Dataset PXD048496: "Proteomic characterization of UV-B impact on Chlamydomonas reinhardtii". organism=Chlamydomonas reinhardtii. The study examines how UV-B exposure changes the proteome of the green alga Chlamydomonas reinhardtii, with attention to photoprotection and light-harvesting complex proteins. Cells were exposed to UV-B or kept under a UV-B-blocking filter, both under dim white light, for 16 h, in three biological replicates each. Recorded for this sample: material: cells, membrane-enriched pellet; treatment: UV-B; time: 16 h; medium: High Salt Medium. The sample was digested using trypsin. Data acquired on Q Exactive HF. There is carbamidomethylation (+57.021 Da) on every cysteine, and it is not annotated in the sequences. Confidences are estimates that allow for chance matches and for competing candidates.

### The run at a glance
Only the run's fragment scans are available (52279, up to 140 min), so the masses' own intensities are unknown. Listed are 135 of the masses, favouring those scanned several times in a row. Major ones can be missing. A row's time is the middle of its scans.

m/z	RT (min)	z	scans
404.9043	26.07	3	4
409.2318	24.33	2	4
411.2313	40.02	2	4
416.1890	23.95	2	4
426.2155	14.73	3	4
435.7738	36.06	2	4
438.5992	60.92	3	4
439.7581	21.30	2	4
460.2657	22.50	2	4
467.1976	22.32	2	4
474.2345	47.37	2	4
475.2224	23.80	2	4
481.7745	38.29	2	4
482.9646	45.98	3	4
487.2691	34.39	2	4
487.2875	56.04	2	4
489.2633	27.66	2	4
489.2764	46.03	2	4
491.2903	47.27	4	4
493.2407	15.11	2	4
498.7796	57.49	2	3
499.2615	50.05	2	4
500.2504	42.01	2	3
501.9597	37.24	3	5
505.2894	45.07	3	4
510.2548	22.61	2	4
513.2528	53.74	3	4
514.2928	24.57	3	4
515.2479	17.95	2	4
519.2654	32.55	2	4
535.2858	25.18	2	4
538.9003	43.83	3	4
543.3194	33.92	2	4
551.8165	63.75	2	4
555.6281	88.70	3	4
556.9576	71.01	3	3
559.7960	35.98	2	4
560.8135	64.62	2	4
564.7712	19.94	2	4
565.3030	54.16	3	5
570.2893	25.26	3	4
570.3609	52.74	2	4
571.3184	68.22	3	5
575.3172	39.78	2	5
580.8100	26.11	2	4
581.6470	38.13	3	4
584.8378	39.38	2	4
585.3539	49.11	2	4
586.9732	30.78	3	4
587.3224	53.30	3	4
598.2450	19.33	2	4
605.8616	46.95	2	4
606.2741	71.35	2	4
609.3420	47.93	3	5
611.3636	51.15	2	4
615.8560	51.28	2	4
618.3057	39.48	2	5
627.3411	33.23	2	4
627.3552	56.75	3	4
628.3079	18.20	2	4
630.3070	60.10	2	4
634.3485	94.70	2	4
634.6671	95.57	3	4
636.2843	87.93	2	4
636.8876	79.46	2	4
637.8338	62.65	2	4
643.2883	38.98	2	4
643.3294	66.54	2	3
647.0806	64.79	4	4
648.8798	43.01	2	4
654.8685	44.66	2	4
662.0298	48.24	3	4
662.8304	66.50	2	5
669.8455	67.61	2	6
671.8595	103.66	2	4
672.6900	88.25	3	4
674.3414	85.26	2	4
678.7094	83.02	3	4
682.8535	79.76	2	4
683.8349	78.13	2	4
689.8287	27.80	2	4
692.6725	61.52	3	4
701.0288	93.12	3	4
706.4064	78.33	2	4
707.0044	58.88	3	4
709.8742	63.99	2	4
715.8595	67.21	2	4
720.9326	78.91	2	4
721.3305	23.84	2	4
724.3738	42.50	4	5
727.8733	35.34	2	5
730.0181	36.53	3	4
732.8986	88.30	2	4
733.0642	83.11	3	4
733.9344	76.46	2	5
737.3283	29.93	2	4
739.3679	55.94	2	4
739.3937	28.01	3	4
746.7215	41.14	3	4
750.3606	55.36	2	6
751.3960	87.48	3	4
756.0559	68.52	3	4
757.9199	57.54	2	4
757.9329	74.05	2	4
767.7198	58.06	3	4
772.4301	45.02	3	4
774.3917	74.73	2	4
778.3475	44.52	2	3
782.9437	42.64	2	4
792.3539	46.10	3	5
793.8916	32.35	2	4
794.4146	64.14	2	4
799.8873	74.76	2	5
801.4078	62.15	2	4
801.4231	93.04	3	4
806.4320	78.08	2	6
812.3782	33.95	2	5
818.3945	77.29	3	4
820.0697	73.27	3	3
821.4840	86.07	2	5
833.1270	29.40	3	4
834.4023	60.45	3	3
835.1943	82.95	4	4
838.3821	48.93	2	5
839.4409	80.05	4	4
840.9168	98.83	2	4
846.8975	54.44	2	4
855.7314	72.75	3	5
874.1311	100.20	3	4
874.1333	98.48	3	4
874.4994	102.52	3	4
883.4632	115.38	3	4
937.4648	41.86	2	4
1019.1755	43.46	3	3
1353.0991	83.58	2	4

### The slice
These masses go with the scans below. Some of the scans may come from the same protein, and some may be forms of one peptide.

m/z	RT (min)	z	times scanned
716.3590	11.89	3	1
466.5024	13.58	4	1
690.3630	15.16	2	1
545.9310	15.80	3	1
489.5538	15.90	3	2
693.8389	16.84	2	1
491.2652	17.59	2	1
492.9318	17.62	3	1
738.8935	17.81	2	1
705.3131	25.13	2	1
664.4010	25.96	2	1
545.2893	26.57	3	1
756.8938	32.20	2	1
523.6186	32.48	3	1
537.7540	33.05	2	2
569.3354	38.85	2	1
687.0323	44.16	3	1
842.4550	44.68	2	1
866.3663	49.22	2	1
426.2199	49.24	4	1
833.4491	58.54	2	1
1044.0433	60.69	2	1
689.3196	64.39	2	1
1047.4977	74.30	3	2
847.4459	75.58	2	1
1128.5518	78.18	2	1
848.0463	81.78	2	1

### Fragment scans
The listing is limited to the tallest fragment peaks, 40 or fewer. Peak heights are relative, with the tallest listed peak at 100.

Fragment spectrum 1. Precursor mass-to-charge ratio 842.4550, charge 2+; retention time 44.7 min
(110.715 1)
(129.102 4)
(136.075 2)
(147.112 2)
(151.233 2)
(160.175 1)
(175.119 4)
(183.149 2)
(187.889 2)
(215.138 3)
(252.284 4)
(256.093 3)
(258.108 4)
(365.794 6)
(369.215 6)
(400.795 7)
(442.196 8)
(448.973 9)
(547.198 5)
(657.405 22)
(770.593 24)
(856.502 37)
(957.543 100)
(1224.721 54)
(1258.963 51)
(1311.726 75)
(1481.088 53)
Interpretation: ASDVSGPITGAAAVALQR (90%)
From: SEC7 domain-containing protein (CHLRE_07g334100v5, A0A2K3DK25)
Interpreted peaks: 175.119 (y1), 657.405 (y6), 856.502 (y9), 957.543 (y10), 1224.721 (y13), 1311.726 (y14), 256.093 (b3-H2O), 442.196 (b5-H2O), 215.138 (int IT), 369.215 (int GPIT)

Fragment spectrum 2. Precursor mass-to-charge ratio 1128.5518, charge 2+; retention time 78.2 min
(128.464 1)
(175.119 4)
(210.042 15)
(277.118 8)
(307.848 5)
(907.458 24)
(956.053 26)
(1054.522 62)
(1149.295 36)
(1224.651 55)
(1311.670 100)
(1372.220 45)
Interpretation: FELPDNQTSGIFTASCLVTR (90%)
From: FAD-binding FR-type domain-containing protein (CHLRE_11g481126v5, A0A2K3D8R9)
Interpreted peaks: 175.119 (y1), 907.458 (y8), 1054.522 (y9), 1224.651 (y11), 1311.670 (y12), 277.118 (b2)

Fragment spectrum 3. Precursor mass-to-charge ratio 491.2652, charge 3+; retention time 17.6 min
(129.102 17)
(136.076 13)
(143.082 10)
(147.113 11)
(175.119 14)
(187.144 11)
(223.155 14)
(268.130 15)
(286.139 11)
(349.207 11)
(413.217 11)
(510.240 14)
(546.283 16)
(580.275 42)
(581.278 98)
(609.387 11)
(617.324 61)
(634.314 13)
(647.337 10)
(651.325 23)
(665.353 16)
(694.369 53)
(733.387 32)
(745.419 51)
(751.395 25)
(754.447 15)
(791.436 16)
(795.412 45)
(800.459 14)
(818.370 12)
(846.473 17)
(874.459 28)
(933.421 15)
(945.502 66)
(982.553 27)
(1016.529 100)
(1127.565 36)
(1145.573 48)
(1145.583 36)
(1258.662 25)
Interpretation: AAAIEAAEKAELER (99%)
From: Peptidase M16C associated domain-containing protein (CHLRE_01g020918v5, A0A2K3E651)
Interpreted peaks: 175.119 (y1), 546.283 (y4), 617.324 (y5), 745.419 (y6), 874.459 (y7), 945.502 (y8), 1016.529 (y9), 1145.583 (y10), 1258.662 (y11), 665.353 (y12++), 143.082 (b2), 1127.565 (y10-H2O)

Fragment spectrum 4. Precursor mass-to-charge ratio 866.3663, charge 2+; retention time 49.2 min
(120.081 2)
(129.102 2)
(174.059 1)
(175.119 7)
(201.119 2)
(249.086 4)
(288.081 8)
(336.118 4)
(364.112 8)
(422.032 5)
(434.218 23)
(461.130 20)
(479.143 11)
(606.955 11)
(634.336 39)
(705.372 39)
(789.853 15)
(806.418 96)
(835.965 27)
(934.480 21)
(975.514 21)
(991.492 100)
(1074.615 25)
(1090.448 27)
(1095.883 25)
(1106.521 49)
Interpretation: [+27.9949]-YGDDFDGQTASLCVR (80%)
From: a variant or close relative of Ferredoxin--NADP reductase, chloroplastic (PETH, P53991), if the peptide is right
Interpreted peaks: 175.119 (y1), 434.218 (y3), 634.336 (y5), 705.372 (y6), 806.418 (y7), 934.480 (y8), 991.492 (y9), 1106.521 (y10), 249.086 (b2), 364.112 (b3), 479.143 (b4), 461.130 (b4-H2O), 336.118 (a3), 288.081 (int GDD), 120.081 (imm. F)

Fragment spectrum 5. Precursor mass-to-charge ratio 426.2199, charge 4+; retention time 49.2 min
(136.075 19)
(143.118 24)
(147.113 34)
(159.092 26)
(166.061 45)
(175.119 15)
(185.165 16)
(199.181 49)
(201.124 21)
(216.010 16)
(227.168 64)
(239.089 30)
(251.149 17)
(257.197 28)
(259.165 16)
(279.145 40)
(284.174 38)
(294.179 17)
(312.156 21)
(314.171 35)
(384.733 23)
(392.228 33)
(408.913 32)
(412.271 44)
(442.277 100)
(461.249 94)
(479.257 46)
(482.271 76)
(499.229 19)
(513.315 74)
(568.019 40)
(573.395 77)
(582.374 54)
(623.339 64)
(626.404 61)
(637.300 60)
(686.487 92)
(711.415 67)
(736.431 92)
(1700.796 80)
Interpretation: GLNYEEWVEGLKHK (90%)
From: Ferredoxin--NADP reductase, chloroplastic (PETH, P53991)
Interpreted peaks: 147.113 (y1), 284.174 (y2), 412.271 (y3), 582.374 (y5), 711.415 (y6), 143.118 (a2), 136.075 (imm. Y), 159.092 (imm. W)

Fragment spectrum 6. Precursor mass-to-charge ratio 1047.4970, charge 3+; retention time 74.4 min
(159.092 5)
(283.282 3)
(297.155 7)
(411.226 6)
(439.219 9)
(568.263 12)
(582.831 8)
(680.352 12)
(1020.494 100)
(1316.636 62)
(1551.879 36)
Interpretation: [-17.0265]-QLDVEVEGGGLKEDDAWPAQPQDAYGLEK (60%)
From: NAD-dependent epimerase/dehydratase domain-containing protein (CHLRE_01g019250v5, A8HPS2), if the peptide is right
Interpreted peaks: 680.352 (y6), 1020.494 (y9), 1316.636 (y12), 439.219 (b4), 568.263 (b5), 297.155 (int PAQ), 159.092 (imm. W)

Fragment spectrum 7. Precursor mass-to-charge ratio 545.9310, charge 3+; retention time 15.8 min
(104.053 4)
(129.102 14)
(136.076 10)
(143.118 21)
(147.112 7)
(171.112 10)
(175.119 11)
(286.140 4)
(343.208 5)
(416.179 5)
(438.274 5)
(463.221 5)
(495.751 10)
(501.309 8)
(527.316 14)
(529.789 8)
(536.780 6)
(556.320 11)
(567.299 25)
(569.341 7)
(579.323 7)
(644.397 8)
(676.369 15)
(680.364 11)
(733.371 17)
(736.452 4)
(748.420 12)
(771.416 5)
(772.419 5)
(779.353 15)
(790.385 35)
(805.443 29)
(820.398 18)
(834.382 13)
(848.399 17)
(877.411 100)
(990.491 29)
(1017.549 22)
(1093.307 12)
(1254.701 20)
Interpretation: AGMESGIISGGHSYAAK (90%)
From: Peptidase M16C associated domain-containing protein (CHLRE_01g020918v5, A0A2K3E651)
Interpreted peaks: 147.112 (y1), 733.371 (y7), 790.385 (y8), 877.411 (y9), 990.491 (y10), 495.751 (y10++), 129.102 (y1-H2O), 104.053 (imm. M), 136.076 (imm. Y)

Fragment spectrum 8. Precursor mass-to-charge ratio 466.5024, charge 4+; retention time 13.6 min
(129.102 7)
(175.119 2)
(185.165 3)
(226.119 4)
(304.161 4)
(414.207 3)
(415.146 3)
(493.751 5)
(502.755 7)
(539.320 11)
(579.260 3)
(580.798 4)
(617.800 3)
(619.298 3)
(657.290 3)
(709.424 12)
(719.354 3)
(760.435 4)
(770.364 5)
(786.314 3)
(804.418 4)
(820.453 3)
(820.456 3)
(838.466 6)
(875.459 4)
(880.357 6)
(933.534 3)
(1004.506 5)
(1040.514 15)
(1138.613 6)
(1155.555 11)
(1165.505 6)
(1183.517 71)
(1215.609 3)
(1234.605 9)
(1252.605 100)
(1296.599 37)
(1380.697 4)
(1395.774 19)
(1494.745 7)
Interpretation: AAILNKPDSDEGLTYKK (99%)
From: Phosphoribosylformylglycinamidine cyclo-ligase (CHLRE_07g318750v5, A8I6R4)
Interpreted peaks: 539.320 (y4), 709.424 (y6), 838.466 (y7), 1155.555 (y10), 1252.605 (y11), 1380.697 (y12), 1494.745 (y13), 804.418 (y14++), 129.102 (y1-H2O), 820.456 (y7-H2O), 1234.605 (y11-H2O), 617.800 (y11-H2O++), 415.146 (int PDSD)

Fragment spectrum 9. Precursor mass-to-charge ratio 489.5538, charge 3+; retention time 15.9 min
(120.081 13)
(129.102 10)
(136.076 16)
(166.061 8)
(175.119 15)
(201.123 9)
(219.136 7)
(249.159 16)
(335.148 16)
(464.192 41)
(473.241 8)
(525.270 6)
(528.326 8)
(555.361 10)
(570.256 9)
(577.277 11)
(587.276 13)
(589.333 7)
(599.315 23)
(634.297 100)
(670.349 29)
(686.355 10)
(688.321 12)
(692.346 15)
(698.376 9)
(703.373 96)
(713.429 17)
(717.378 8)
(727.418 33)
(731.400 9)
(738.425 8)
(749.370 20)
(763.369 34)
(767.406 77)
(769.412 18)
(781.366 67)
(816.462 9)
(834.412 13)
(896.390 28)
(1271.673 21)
Interpretation: [+27.9949]-HYNKDFGIECR (85%)
From: NAD-dependent epimerase/dehydratase domain-containing protein (CHLRE_01g019250v5, A8HPS2)
Interpreted peaks: 175.119 (y1), 335.148 (y2), 464.192 (y3), 577.277 (y4), 634.297 (y5), 781.366 (y6), 896.390 (y7), 166.061 (b1), 120.081 (imm. F), 136.076 (imm. Y)

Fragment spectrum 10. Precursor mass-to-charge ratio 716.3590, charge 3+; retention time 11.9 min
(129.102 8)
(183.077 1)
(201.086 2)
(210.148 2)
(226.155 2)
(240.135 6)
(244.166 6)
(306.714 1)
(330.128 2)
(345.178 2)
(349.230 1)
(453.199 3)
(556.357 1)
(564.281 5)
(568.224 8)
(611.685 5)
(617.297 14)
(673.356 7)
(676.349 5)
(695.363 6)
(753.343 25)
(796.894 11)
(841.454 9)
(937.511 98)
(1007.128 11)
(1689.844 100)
Interpretation: EAEKPPEEDGKPGSGPGLGAPK (90%)
From: Eukaryotic translation initiation factor 3 subunit G (CHLRE_06g269450v5, A0A2K3DN75)
Interpreted peaks: 244.166 (y2), 937.511 (y11), 796.894 (y17++), 1689.844 (y18), 201.086 (b2), 330.128 (b3), 129.102 (y1-H2O), 226.155 (y2-H2O), 183.077 (b2-H2O), 453.199 (int PPEE), 568.224 (int PPEED)

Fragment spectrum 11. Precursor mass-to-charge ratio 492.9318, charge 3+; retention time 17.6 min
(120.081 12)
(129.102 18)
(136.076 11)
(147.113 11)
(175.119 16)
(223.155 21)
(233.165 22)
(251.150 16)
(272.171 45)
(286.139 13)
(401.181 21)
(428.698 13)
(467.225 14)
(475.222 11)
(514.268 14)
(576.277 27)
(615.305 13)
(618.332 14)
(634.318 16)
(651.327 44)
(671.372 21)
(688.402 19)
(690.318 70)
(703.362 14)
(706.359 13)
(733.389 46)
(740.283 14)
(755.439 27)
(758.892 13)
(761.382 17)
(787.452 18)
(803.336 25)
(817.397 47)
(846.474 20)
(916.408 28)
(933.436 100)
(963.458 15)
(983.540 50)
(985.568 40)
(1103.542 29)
Interpretation: IFLAVDKNTGENR (99%)
From: Eukaryotic translation initiation factor 3 subunit G (CHLRE_06g269450v5, A0A2K3DN75)
Interpreted peaks: 175.119 (y1), 475.222 (y4), 576.277 (y5), 690.318 (y6), 933.436 (y8), 467.225 (y8++), 1103.542 (y10), 401.181 (y3-NH3), 916.408 (y8-NH3), 233.165 (a2), 286.139 (int AVD), 120.081 (imm. F)

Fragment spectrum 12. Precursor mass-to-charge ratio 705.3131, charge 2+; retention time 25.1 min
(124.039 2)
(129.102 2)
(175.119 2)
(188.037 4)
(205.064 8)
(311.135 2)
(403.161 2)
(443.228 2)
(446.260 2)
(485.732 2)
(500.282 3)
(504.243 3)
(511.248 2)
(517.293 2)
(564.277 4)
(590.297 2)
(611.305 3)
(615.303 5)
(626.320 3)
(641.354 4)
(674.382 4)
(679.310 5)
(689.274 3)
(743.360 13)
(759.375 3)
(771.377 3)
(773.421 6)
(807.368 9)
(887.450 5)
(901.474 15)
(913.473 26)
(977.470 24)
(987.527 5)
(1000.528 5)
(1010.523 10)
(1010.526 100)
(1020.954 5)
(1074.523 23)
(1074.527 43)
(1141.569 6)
Interpretation: GM[+15.9949]MPGIQDM[+15.9949]LER (99%)
From: Ferredoxin--NADP reductase, chloroplastic (PETH, P53991)
Interpreted peaks: 175.119 (y1), 564.277 (y4), 679.310 (y5), 807.368 (y6), 977.470 (y8), 1074.523 (y9), 205.064 (b2), 500.282 (y4-CH4SO), 913.473 (y8-CH4SO), 1010.526 (y9-CH4SO), 1141.569 (y10-CH4SO), 511.248 (int PGIQD)

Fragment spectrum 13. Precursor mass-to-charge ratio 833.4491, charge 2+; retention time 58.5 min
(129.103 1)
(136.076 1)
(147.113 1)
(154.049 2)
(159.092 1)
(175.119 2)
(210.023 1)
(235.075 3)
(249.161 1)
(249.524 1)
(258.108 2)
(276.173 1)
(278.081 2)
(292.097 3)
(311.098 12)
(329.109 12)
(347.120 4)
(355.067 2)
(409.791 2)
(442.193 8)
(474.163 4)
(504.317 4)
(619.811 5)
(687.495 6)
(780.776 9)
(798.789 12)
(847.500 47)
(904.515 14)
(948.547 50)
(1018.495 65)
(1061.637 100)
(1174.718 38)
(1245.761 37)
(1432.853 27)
Interpretation: SM[+15.9949]GEALITPTVIYVR (99%)
From: Phosphoribosylformylglycinamidine cyclo-ligase (CHLRE_07g318750v5, A8I6R4)
Interpreted peaks: 175.119 (y1), 847.500 (y7), 948.547 (y8), 1061.637 (y9), 1174.718 (y10), 1245.761 (y11), 235.075 (b2), 292.097 (b3), 474.163 (b5-H2O), 258.108 (int GEA), 136.076 (imm. Y)

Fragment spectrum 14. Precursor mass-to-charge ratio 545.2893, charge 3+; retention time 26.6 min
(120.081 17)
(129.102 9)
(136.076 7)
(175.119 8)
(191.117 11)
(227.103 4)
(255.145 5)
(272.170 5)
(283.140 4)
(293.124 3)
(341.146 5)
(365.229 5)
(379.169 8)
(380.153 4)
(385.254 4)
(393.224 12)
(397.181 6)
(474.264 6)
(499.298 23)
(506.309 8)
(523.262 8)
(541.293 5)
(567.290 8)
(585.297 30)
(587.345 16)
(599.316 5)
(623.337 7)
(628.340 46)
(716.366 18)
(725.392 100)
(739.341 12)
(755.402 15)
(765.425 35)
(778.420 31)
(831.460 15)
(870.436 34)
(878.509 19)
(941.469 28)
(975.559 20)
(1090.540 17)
Interpretation: GVVHITGGGMPENIPR (99%)
From: Phosphoribosylformylglycinamidine cyclo-ligase (CHLRE_07g318750v5, A8I6R4)
Interpreted peaks: 175.119 (y1), 272.170 (y2), 385.254 (y3), 499.298 (y4), 628.340 (y5), 725.392 (y6), 393.224 (b4), 506.309 (b5), 778.420 (b9), 255.145 (y2-NH3), 129.102 (a2), 365.229 (a4), 227.103 (int PE), 341.146 (int PEN)

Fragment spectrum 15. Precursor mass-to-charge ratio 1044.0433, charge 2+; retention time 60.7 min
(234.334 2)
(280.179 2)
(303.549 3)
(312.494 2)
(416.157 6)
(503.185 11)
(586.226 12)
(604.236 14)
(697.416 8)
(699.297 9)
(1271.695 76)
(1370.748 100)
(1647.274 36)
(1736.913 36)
Interpretation: [+27.9949]-YSHSTIVQTSAPIELGSLR (35%)
From: NAD-dependent epimerase/dehydratase domain-containing protein (CHLRE_01g019250v5, A8HPS2), if the peptide is right
Interpreted peaks: 1271.695 (y12), 1370.748 (y13), 416.157 (b3), 503.185 (b4), 604.236 (b5), 586.226 (b5-H2O)

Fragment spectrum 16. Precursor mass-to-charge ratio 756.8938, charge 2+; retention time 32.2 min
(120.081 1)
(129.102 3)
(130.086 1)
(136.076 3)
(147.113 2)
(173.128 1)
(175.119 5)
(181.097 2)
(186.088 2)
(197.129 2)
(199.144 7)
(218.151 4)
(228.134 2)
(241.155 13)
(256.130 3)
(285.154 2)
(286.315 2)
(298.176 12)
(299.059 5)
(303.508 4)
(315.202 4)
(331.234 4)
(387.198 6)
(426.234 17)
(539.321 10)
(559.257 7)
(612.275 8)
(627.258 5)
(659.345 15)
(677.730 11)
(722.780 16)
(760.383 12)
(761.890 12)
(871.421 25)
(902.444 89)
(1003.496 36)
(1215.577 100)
Interpretation: VVVPDTPAGAMSAAAR (90%)
From: Peptidase M50 domain-containing protein (CHLRE_03g144164v5, A8J375)
Interpreted peaks: 175.119 (y1), 902.444 (y10), 1003.496 (y11), 1215.577 (y13), 199.144 (b2), 197.129 (int VP)

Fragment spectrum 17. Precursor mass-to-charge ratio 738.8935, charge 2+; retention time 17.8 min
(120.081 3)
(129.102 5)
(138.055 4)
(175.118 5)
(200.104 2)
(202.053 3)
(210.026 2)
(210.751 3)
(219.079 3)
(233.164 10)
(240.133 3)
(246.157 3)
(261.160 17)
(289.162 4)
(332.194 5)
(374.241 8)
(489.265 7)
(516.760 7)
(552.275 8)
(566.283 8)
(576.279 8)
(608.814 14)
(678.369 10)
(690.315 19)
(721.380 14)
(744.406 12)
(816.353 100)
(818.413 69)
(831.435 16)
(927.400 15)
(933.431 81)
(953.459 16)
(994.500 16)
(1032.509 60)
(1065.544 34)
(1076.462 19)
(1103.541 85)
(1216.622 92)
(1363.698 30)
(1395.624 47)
Same neutral mass as scan 11, in a different charge state and at about the same time. The peaks in common include that scan's y1, y5, y6, y8 and y10.
Interpretation: IFLAVDKNTGENR (99%)
From: Eukaryotic translation initiation factor 3 subunit G (CHLRE_06g269450v5, A0A2K3DN75)
Interpreted peaks: 175.118 (y1), 289.162 (y2), 576.279 (y5), 690.315 (y6), 818.413 (y7), 933.431 (y8), 1032.509 (y9), 516.760 (y9++), 1103.541 (y10), 552.275 (y10++), 1216.622 (y11), 608.814 (y11++), 1363.698 (y12), 261.160 (b2), 374.241 (b3), 233.164 (a2), 332.194 (int FLA), 120.081 (imm. F)

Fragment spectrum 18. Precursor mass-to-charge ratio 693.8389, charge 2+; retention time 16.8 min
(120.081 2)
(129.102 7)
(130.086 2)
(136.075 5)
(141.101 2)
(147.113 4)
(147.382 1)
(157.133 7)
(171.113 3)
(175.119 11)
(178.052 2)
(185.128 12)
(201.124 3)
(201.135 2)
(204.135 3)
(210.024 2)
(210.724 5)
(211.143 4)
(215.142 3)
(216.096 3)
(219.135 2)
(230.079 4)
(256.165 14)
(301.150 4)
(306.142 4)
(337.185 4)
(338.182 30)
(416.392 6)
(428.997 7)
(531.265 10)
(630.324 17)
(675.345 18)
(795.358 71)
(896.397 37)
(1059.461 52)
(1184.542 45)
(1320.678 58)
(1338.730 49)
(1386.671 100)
Interpretation: LAAAYTPSSADYR selected as M+1 (99%)
From: Nucleoporin Nup54 alpha-helical domain-containing protein (CHLRE_12g542950v5, A0A2K3D6R8)
Interpreted peaks: 175.119 (y1), 338.182 (y2), 795.358 (y7), 896.397 (y8), 1059.461 (y9), 185.128 (b2), 256.165 (b3), 157.133 (a2), 306.142 (int AAY), 136.075 (imm. Y)

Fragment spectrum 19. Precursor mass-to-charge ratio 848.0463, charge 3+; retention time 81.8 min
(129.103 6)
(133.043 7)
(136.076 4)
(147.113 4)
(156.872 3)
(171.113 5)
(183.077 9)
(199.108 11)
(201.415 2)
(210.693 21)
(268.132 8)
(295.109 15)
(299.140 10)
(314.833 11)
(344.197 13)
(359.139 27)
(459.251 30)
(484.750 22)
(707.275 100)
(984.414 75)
Interpretation: [+27.9949]-GLCSNFLCDATPGTEISMTGPTGK (40%)
From: Ferredoxin--NADP reductase, chloroplastic (PETH, P53991), if the peptide is right
Interpreted peaks: 147.113 (y1), 199.108 (b2), 359.139 (b3), 129.103 (y1-H2O), 171.113 (a2), 133.043 (imm. C(cam))

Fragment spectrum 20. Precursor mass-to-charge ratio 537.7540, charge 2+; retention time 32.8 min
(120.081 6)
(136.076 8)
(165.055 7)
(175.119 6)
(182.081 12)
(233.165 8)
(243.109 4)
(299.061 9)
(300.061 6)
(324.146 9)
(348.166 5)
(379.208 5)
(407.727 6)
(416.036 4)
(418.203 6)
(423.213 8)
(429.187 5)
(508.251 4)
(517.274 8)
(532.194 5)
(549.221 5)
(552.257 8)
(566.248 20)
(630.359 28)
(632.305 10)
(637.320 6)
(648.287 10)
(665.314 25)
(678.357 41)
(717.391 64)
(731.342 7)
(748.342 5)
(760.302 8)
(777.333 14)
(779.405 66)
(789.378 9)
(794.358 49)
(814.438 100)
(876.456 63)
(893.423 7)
Interpretation: NQWHVEVY (99%)
From: Ferredoxin--NADP reductase, chloroplastic (PETH, P53991)
Interpreted peaks: 182.081 (y1), 243.109 (b2), 429.187 (b3), 566.248 (b4), 665.314 (b5), 794.358 (b6), 893.423 (b7), 549.221 (b4-NH3), 648.287 (b5-NH3), 777.333 (b6-NH3), 637.320 (a5), 423.213 (int WHV), 552.257 (int WHVE), 136.076 (imm. Y)

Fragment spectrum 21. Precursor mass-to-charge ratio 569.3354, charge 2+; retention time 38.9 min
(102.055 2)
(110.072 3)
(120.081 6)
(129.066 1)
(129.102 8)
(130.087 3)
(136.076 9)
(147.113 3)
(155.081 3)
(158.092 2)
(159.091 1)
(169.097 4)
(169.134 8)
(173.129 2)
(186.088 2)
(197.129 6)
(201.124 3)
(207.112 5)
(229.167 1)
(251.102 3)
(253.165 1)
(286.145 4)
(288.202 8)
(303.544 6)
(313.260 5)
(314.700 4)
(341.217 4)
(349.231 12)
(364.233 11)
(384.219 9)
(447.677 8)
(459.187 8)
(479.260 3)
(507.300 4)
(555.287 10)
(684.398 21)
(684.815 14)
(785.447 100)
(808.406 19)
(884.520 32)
Interpretation: GVPVTGPLELR (90%)
From: SEC7 domain-containing protein (CHLRE_07g334100v5, A0A2K3DK25)
Interpreted peaks: 288.202 (y2), 684.398 (y6), 785.447 (y7), 884.520 (y8), 158.092 (y1-NH3), 384.219 (y7-H2O++), 129.102 (a2), 155.081 (int GP), 169.134 (int VP-CO), 173.129 (int VT-CO), 197.129 (int VP), 201.124 (int VT), 102.055 (imm. E)

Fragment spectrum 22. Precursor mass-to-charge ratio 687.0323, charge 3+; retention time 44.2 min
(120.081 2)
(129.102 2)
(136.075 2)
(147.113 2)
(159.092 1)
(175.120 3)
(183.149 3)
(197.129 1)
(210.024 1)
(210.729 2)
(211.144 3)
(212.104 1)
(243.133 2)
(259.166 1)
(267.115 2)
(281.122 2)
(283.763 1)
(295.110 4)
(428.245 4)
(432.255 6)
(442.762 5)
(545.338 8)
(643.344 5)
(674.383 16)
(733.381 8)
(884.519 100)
Interpretation: YSHSTIVQTSAPIELGSLR (90%)
From: NAD-dependent epimerase/dehydratase domain-containing protein (CHLRE_01g019250v5, A8HPS2)
Interpreted peaks: 175.120 (y1), 432.255 (y4), 545.338 (y5), 674.383 (y6), 884.519 (y8), 442.762 (y8++), 183.149 (int PI-CO), 211.144 (int PI), 243.133 (int IE), 136.075 (imm. Y)

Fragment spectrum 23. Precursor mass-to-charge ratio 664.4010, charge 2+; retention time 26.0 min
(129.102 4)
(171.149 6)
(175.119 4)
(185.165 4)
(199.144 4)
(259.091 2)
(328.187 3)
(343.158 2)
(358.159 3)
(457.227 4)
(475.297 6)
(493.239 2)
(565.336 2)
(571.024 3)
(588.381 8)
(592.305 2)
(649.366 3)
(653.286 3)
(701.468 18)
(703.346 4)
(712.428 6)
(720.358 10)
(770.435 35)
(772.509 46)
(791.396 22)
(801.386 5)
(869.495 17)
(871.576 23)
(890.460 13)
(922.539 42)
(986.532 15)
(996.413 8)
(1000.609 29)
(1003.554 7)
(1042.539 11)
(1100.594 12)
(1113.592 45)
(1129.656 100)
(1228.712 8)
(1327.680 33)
Interpretation: VVEEVALIATKR (99%)
From: Uncharacterized protein (CHLRE_12g498250v5, A8JGK1)
Interpreted peaks: 175.119 (y1), 475.297 (y4), 588.381 (y5), 701.468 (y6), 772.509 (y7), 871.576 (y8), 1000.609 (y9), 1129.656 (y10), 565.336 (y10++), 1228.712 (y11), 199.144 (b2), 328.187 (b3), 457.227 (b4), 171.149 (a2), 259.091 (int EE), 358.159 (int VEE)

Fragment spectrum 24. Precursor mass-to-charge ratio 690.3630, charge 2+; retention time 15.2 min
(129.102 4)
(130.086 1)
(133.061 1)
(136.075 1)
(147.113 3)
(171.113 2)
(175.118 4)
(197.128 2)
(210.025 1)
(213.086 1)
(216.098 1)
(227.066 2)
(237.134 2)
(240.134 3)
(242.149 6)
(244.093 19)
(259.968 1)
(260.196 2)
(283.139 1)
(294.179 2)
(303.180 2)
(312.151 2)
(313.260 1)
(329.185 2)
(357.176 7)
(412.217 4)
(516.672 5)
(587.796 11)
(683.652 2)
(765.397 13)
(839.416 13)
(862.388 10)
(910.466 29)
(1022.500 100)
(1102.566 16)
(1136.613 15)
Interpretation: DQILATSNKDFK (99%)
From: Peptidase M16C associated domain-containing protein (CHLRE_01g020918v5, A0A2K3E651)
Interpreted peaks: 147.113 (y1), 294.179 (y2), 839.416 (y7), 910.466 (y8), 1136.613 (y10), 244.093 (b2), 357.176 (b3), 129.102 (y1-H2O), 130.086 (y1-NH3), 227.066 (b2-NH3), 216.098 (a2), 329.185 (a3)

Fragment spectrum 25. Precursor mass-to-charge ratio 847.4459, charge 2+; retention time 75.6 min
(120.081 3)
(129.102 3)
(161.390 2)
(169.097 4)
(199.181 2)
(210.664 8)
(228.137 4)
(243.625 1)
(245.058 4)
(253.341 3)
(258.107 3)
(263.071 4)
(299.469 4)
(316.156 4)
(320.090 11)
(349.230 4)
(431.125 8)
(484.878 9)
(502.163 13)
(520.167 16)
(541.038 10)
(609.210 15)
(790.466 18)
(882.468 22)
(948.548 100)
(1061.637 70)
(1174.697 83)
Interpretation: [+27.9949]-SM[+15.9949]GEALITPTVIYVR (40%)
From: Phosphoribosylformylglycinamidine cyclo-ligase (CHLRE_07g318750v5, A8I6R4), if the peptide is right
Interpreted peaks: 948.548 (y8), 1061.637 (y9), 1174.697 (y10), 263.071 (b2), 320.090 (b3), 520.167 (b5), 245.058 (b2-H2O), 431.125 (b4-H2O), 502.163 (b5-H2O), 258.107 (int GEA)

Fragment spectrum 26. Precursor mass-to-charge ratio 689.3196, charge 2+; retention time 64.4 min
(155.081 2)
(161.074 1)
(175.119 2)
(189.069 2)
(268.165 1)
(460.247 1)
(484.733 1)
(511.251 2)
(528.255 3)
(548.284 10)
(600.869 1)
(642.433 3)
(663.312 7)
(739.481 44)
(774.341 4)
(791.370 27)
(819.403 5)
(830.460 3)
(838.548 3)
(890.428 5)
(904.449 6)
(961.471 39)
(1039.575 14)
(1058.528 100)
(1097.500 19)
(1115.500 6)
Interpretation: GMMPGIQDMLER (99%)
From: Ferredoxin--NADP reductase, chloroplastic (PETH, P53991)
Interpreted peaks: 175.119 (y1), 548.284 (y4), 663.312 (y5), 791.370 (y6), 904.449 (y7), 961.471 (y8), 1058.528 (y9), 189.069 (b2), 774.341 (y6-NH3), 161.074 (a2), 155.081 (int PG), 268.165 (int PGI), 511.251 (int PGIQD)

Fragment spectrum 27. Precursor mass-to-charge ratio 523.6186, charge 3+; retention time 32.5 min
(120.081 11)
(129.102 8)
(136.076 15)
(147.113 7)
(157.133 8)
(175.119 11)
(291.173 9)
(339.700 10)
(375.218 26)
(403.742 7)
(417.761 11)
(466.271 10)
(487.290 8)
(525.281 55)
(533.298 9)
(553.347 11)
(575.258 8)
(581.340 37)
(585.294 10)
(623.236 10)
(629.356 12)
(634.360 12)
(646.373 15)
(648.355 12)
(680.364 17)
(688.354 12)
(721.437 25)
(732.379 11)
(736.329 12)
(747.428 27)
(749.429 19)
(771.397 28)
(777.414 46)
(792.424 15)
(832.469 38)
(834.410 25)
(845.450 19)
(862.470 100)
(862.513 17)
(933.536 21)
Interpretation: KTGGVSVYPFTSAVR (90%)
From: Peptidase M16C associated domain-containing protein (CHLRE_01g020918v5, A0A2K3E651)
Interpreted peaks: 175.119 (y1), 533.298 (y5), 680.364 (y6), 777.414 (y7), 629.356 (b7), 792.424 (b8), 120.081 (imm. F), 136.076 (imm. Y)

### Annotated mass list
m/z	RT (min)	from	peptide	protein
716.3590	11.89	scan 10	EAEKPPEEDGKPGSGPGLGAPK	Eukaryotic translation initiation factor 3 subunit G (A0A2K3DN75)
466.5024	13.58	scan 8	AAILNKPDSDEGLTYKK	Phosphoribosylformylglycinamidine cyclo-ligase (A8I6R4)
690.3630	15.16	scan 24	DQILATSNKDFK	Peptidase M16C associated domain-containing protein (A0A2K3E651)
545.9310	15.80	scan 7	AGMESGIISGGHSYAAK	Peptidase M16C associated domain-containing protein (A0A2K3E651)
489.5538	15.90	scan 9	[+27.9949]-HYNKDFGIECR	NAD-dependent epimerase/dehydratase domain-containing protein (A8HPS2)
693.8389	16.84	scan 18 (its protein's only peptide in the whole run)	LAAAYTPSSADYR selected as M+1	Nucleoporin Nup54 alpha-helical domain-containing protein (A0A2K3D6R8) (rests on one peptide)
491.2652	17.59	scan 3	AAAIEAAEKAELER	Peptidase M16C associated domain-containing protein (A0A2K3E651)
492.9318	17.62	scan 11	IFLAVDKNTGENR	Eukaryotic translation initiation factor 3 subunit G (A0A2K3DN75)
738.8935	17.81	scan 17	IFLAVDKNTGENR	Eukaryotic translation initiation factor 3 subunit G (A0A2K3DN75)
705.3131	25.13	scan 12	GM[+15.9949]MPGIQDM[+15.9949]LER	PETH
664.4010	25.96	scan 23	VVEEVALIATKR	Uncharacterized protein (A8JGK1)
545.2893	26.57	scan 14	GVVHITGGGMPENIPR	Phosphoribosylformylglycinamidine cyclo-ligase (A8I6R4)
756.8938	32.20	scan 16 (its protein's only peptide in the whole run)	VVVPDTPAGAMSAAAR	Peptidase M50 domain-containing protein (A8J375) (rests on one peptide)
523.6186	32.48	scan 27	KTGGVSVYPFTSAVR	Peptidase M16C associated domain-containing protein (A0A2K3E651)
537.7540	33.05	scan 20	NQWHVEVY	PETH
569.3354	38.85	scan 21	GVPVTGPLELR	SEC7 domain-containing protein (A0A2K3DK25)
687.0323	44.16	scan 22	YSHSTIVQTSAPIELGSLR	NAD-dependent epimerase/dehydratase domain-containing protein (A8HPS2)
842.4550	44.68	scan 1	ASDVSGPITGAAAVALQR	SEC7 domain-containing protein (A0A2K3DK25)
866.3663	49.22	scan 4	[+27.9949]-YGDDFDGQTASLCVR (uncertain)	a variant or close relative of PETH, if the peptide is right
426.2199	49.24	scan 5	GLNYEEWVEGLKHK	PETH
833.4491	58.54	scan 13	SM[+15.9949]GEALITPTVIYVR	Phosphoribosylformylglycinamidine cyclo-ligase (A8I6R4)
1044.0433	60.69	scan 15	[+27.9949]-YSHSTIVQTSAPIELGSLR (only a guess)	NAD-dependent epimerase/dehydratase domain-containing protein (A8HPS2), if the peptide is right
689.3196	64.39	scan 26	GMMPGIQDMLER	PETH
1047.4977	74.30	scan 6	[-17.0265]-QLDVEVEGGGLKEDDAWPAQPQDAYGLEK (uncertain)	NAD-dependent epimerase/dehydratase domain-containing protein (A8HPS2), if the peptide is right
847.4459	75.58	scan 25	[+27.9949]-SM[+15.9949]GEALITPTVIYVR (only a guess)	Phosphoribosylformylglycinamidine cyclo-ligase (A8I6R4), if the peptide is right
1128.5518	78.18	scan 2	FELPDNQTSGIFTASCLVTR	FAD-binding FR-type domain-containing protein (A0A2K3D8R9)
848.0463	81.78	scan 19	[+27.9949]-GLCSNFLCDATPGTEISMTGPTGK (only a guess)	PETH, if the peptide is right

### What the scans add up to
- Scans 1 and 21: 2 peptides of SEC7 domain-containing protein (CHLRE_07g334100v5, A0A2K3DK25). These scans cover residues 84-101 and 571-581 of its 1506 residues.
- Scans 3, 7, 24 and 27: 4 peptides of Peptidase M16C associated domain-containing protein (CHLRE_01g020918v5, A0A2K3E651). These scans cover residues 569-582, 703-717, 768-784 and 1035-1046 of its 1088 residues.
- Scans 5, 12, 20 and 26: 3 peptides of Ferredoxin--NADP reductase, chloroplastic (PETH, P53991). These scans cover residues 316-327 and 333-354 of its 354 residues. Scans 4 and 19 may belong here too.
- Scans 8, 13 and 14: 3 peptides of Phosphoribosylformylglycinamidine cyclo-ligase (CHLRE_07g318750v5, A8I6R4). These scans cover residues 39-55, 252-266 and 279-294 of its 373 residues. Scan 25 may belong here too.
- Scans 9 and 22: 2 peptides of NAD-dependent epimerase/dehydratase domain-containing protein (CHLRE_01g019250v5, A8HPS2). These scans cover residues 191-201 and 357-375 of its 384 residues. Scans 6 and 15 may belong here too.
- Scans 10, 11 and 17: 2 peptides of Eukaryotic translation initiation factor 3 subunit G (CHLRE_06g269450v5, A0A2K3DN75). These scans cover residues 153-174 and 230-242 of its 283 residues.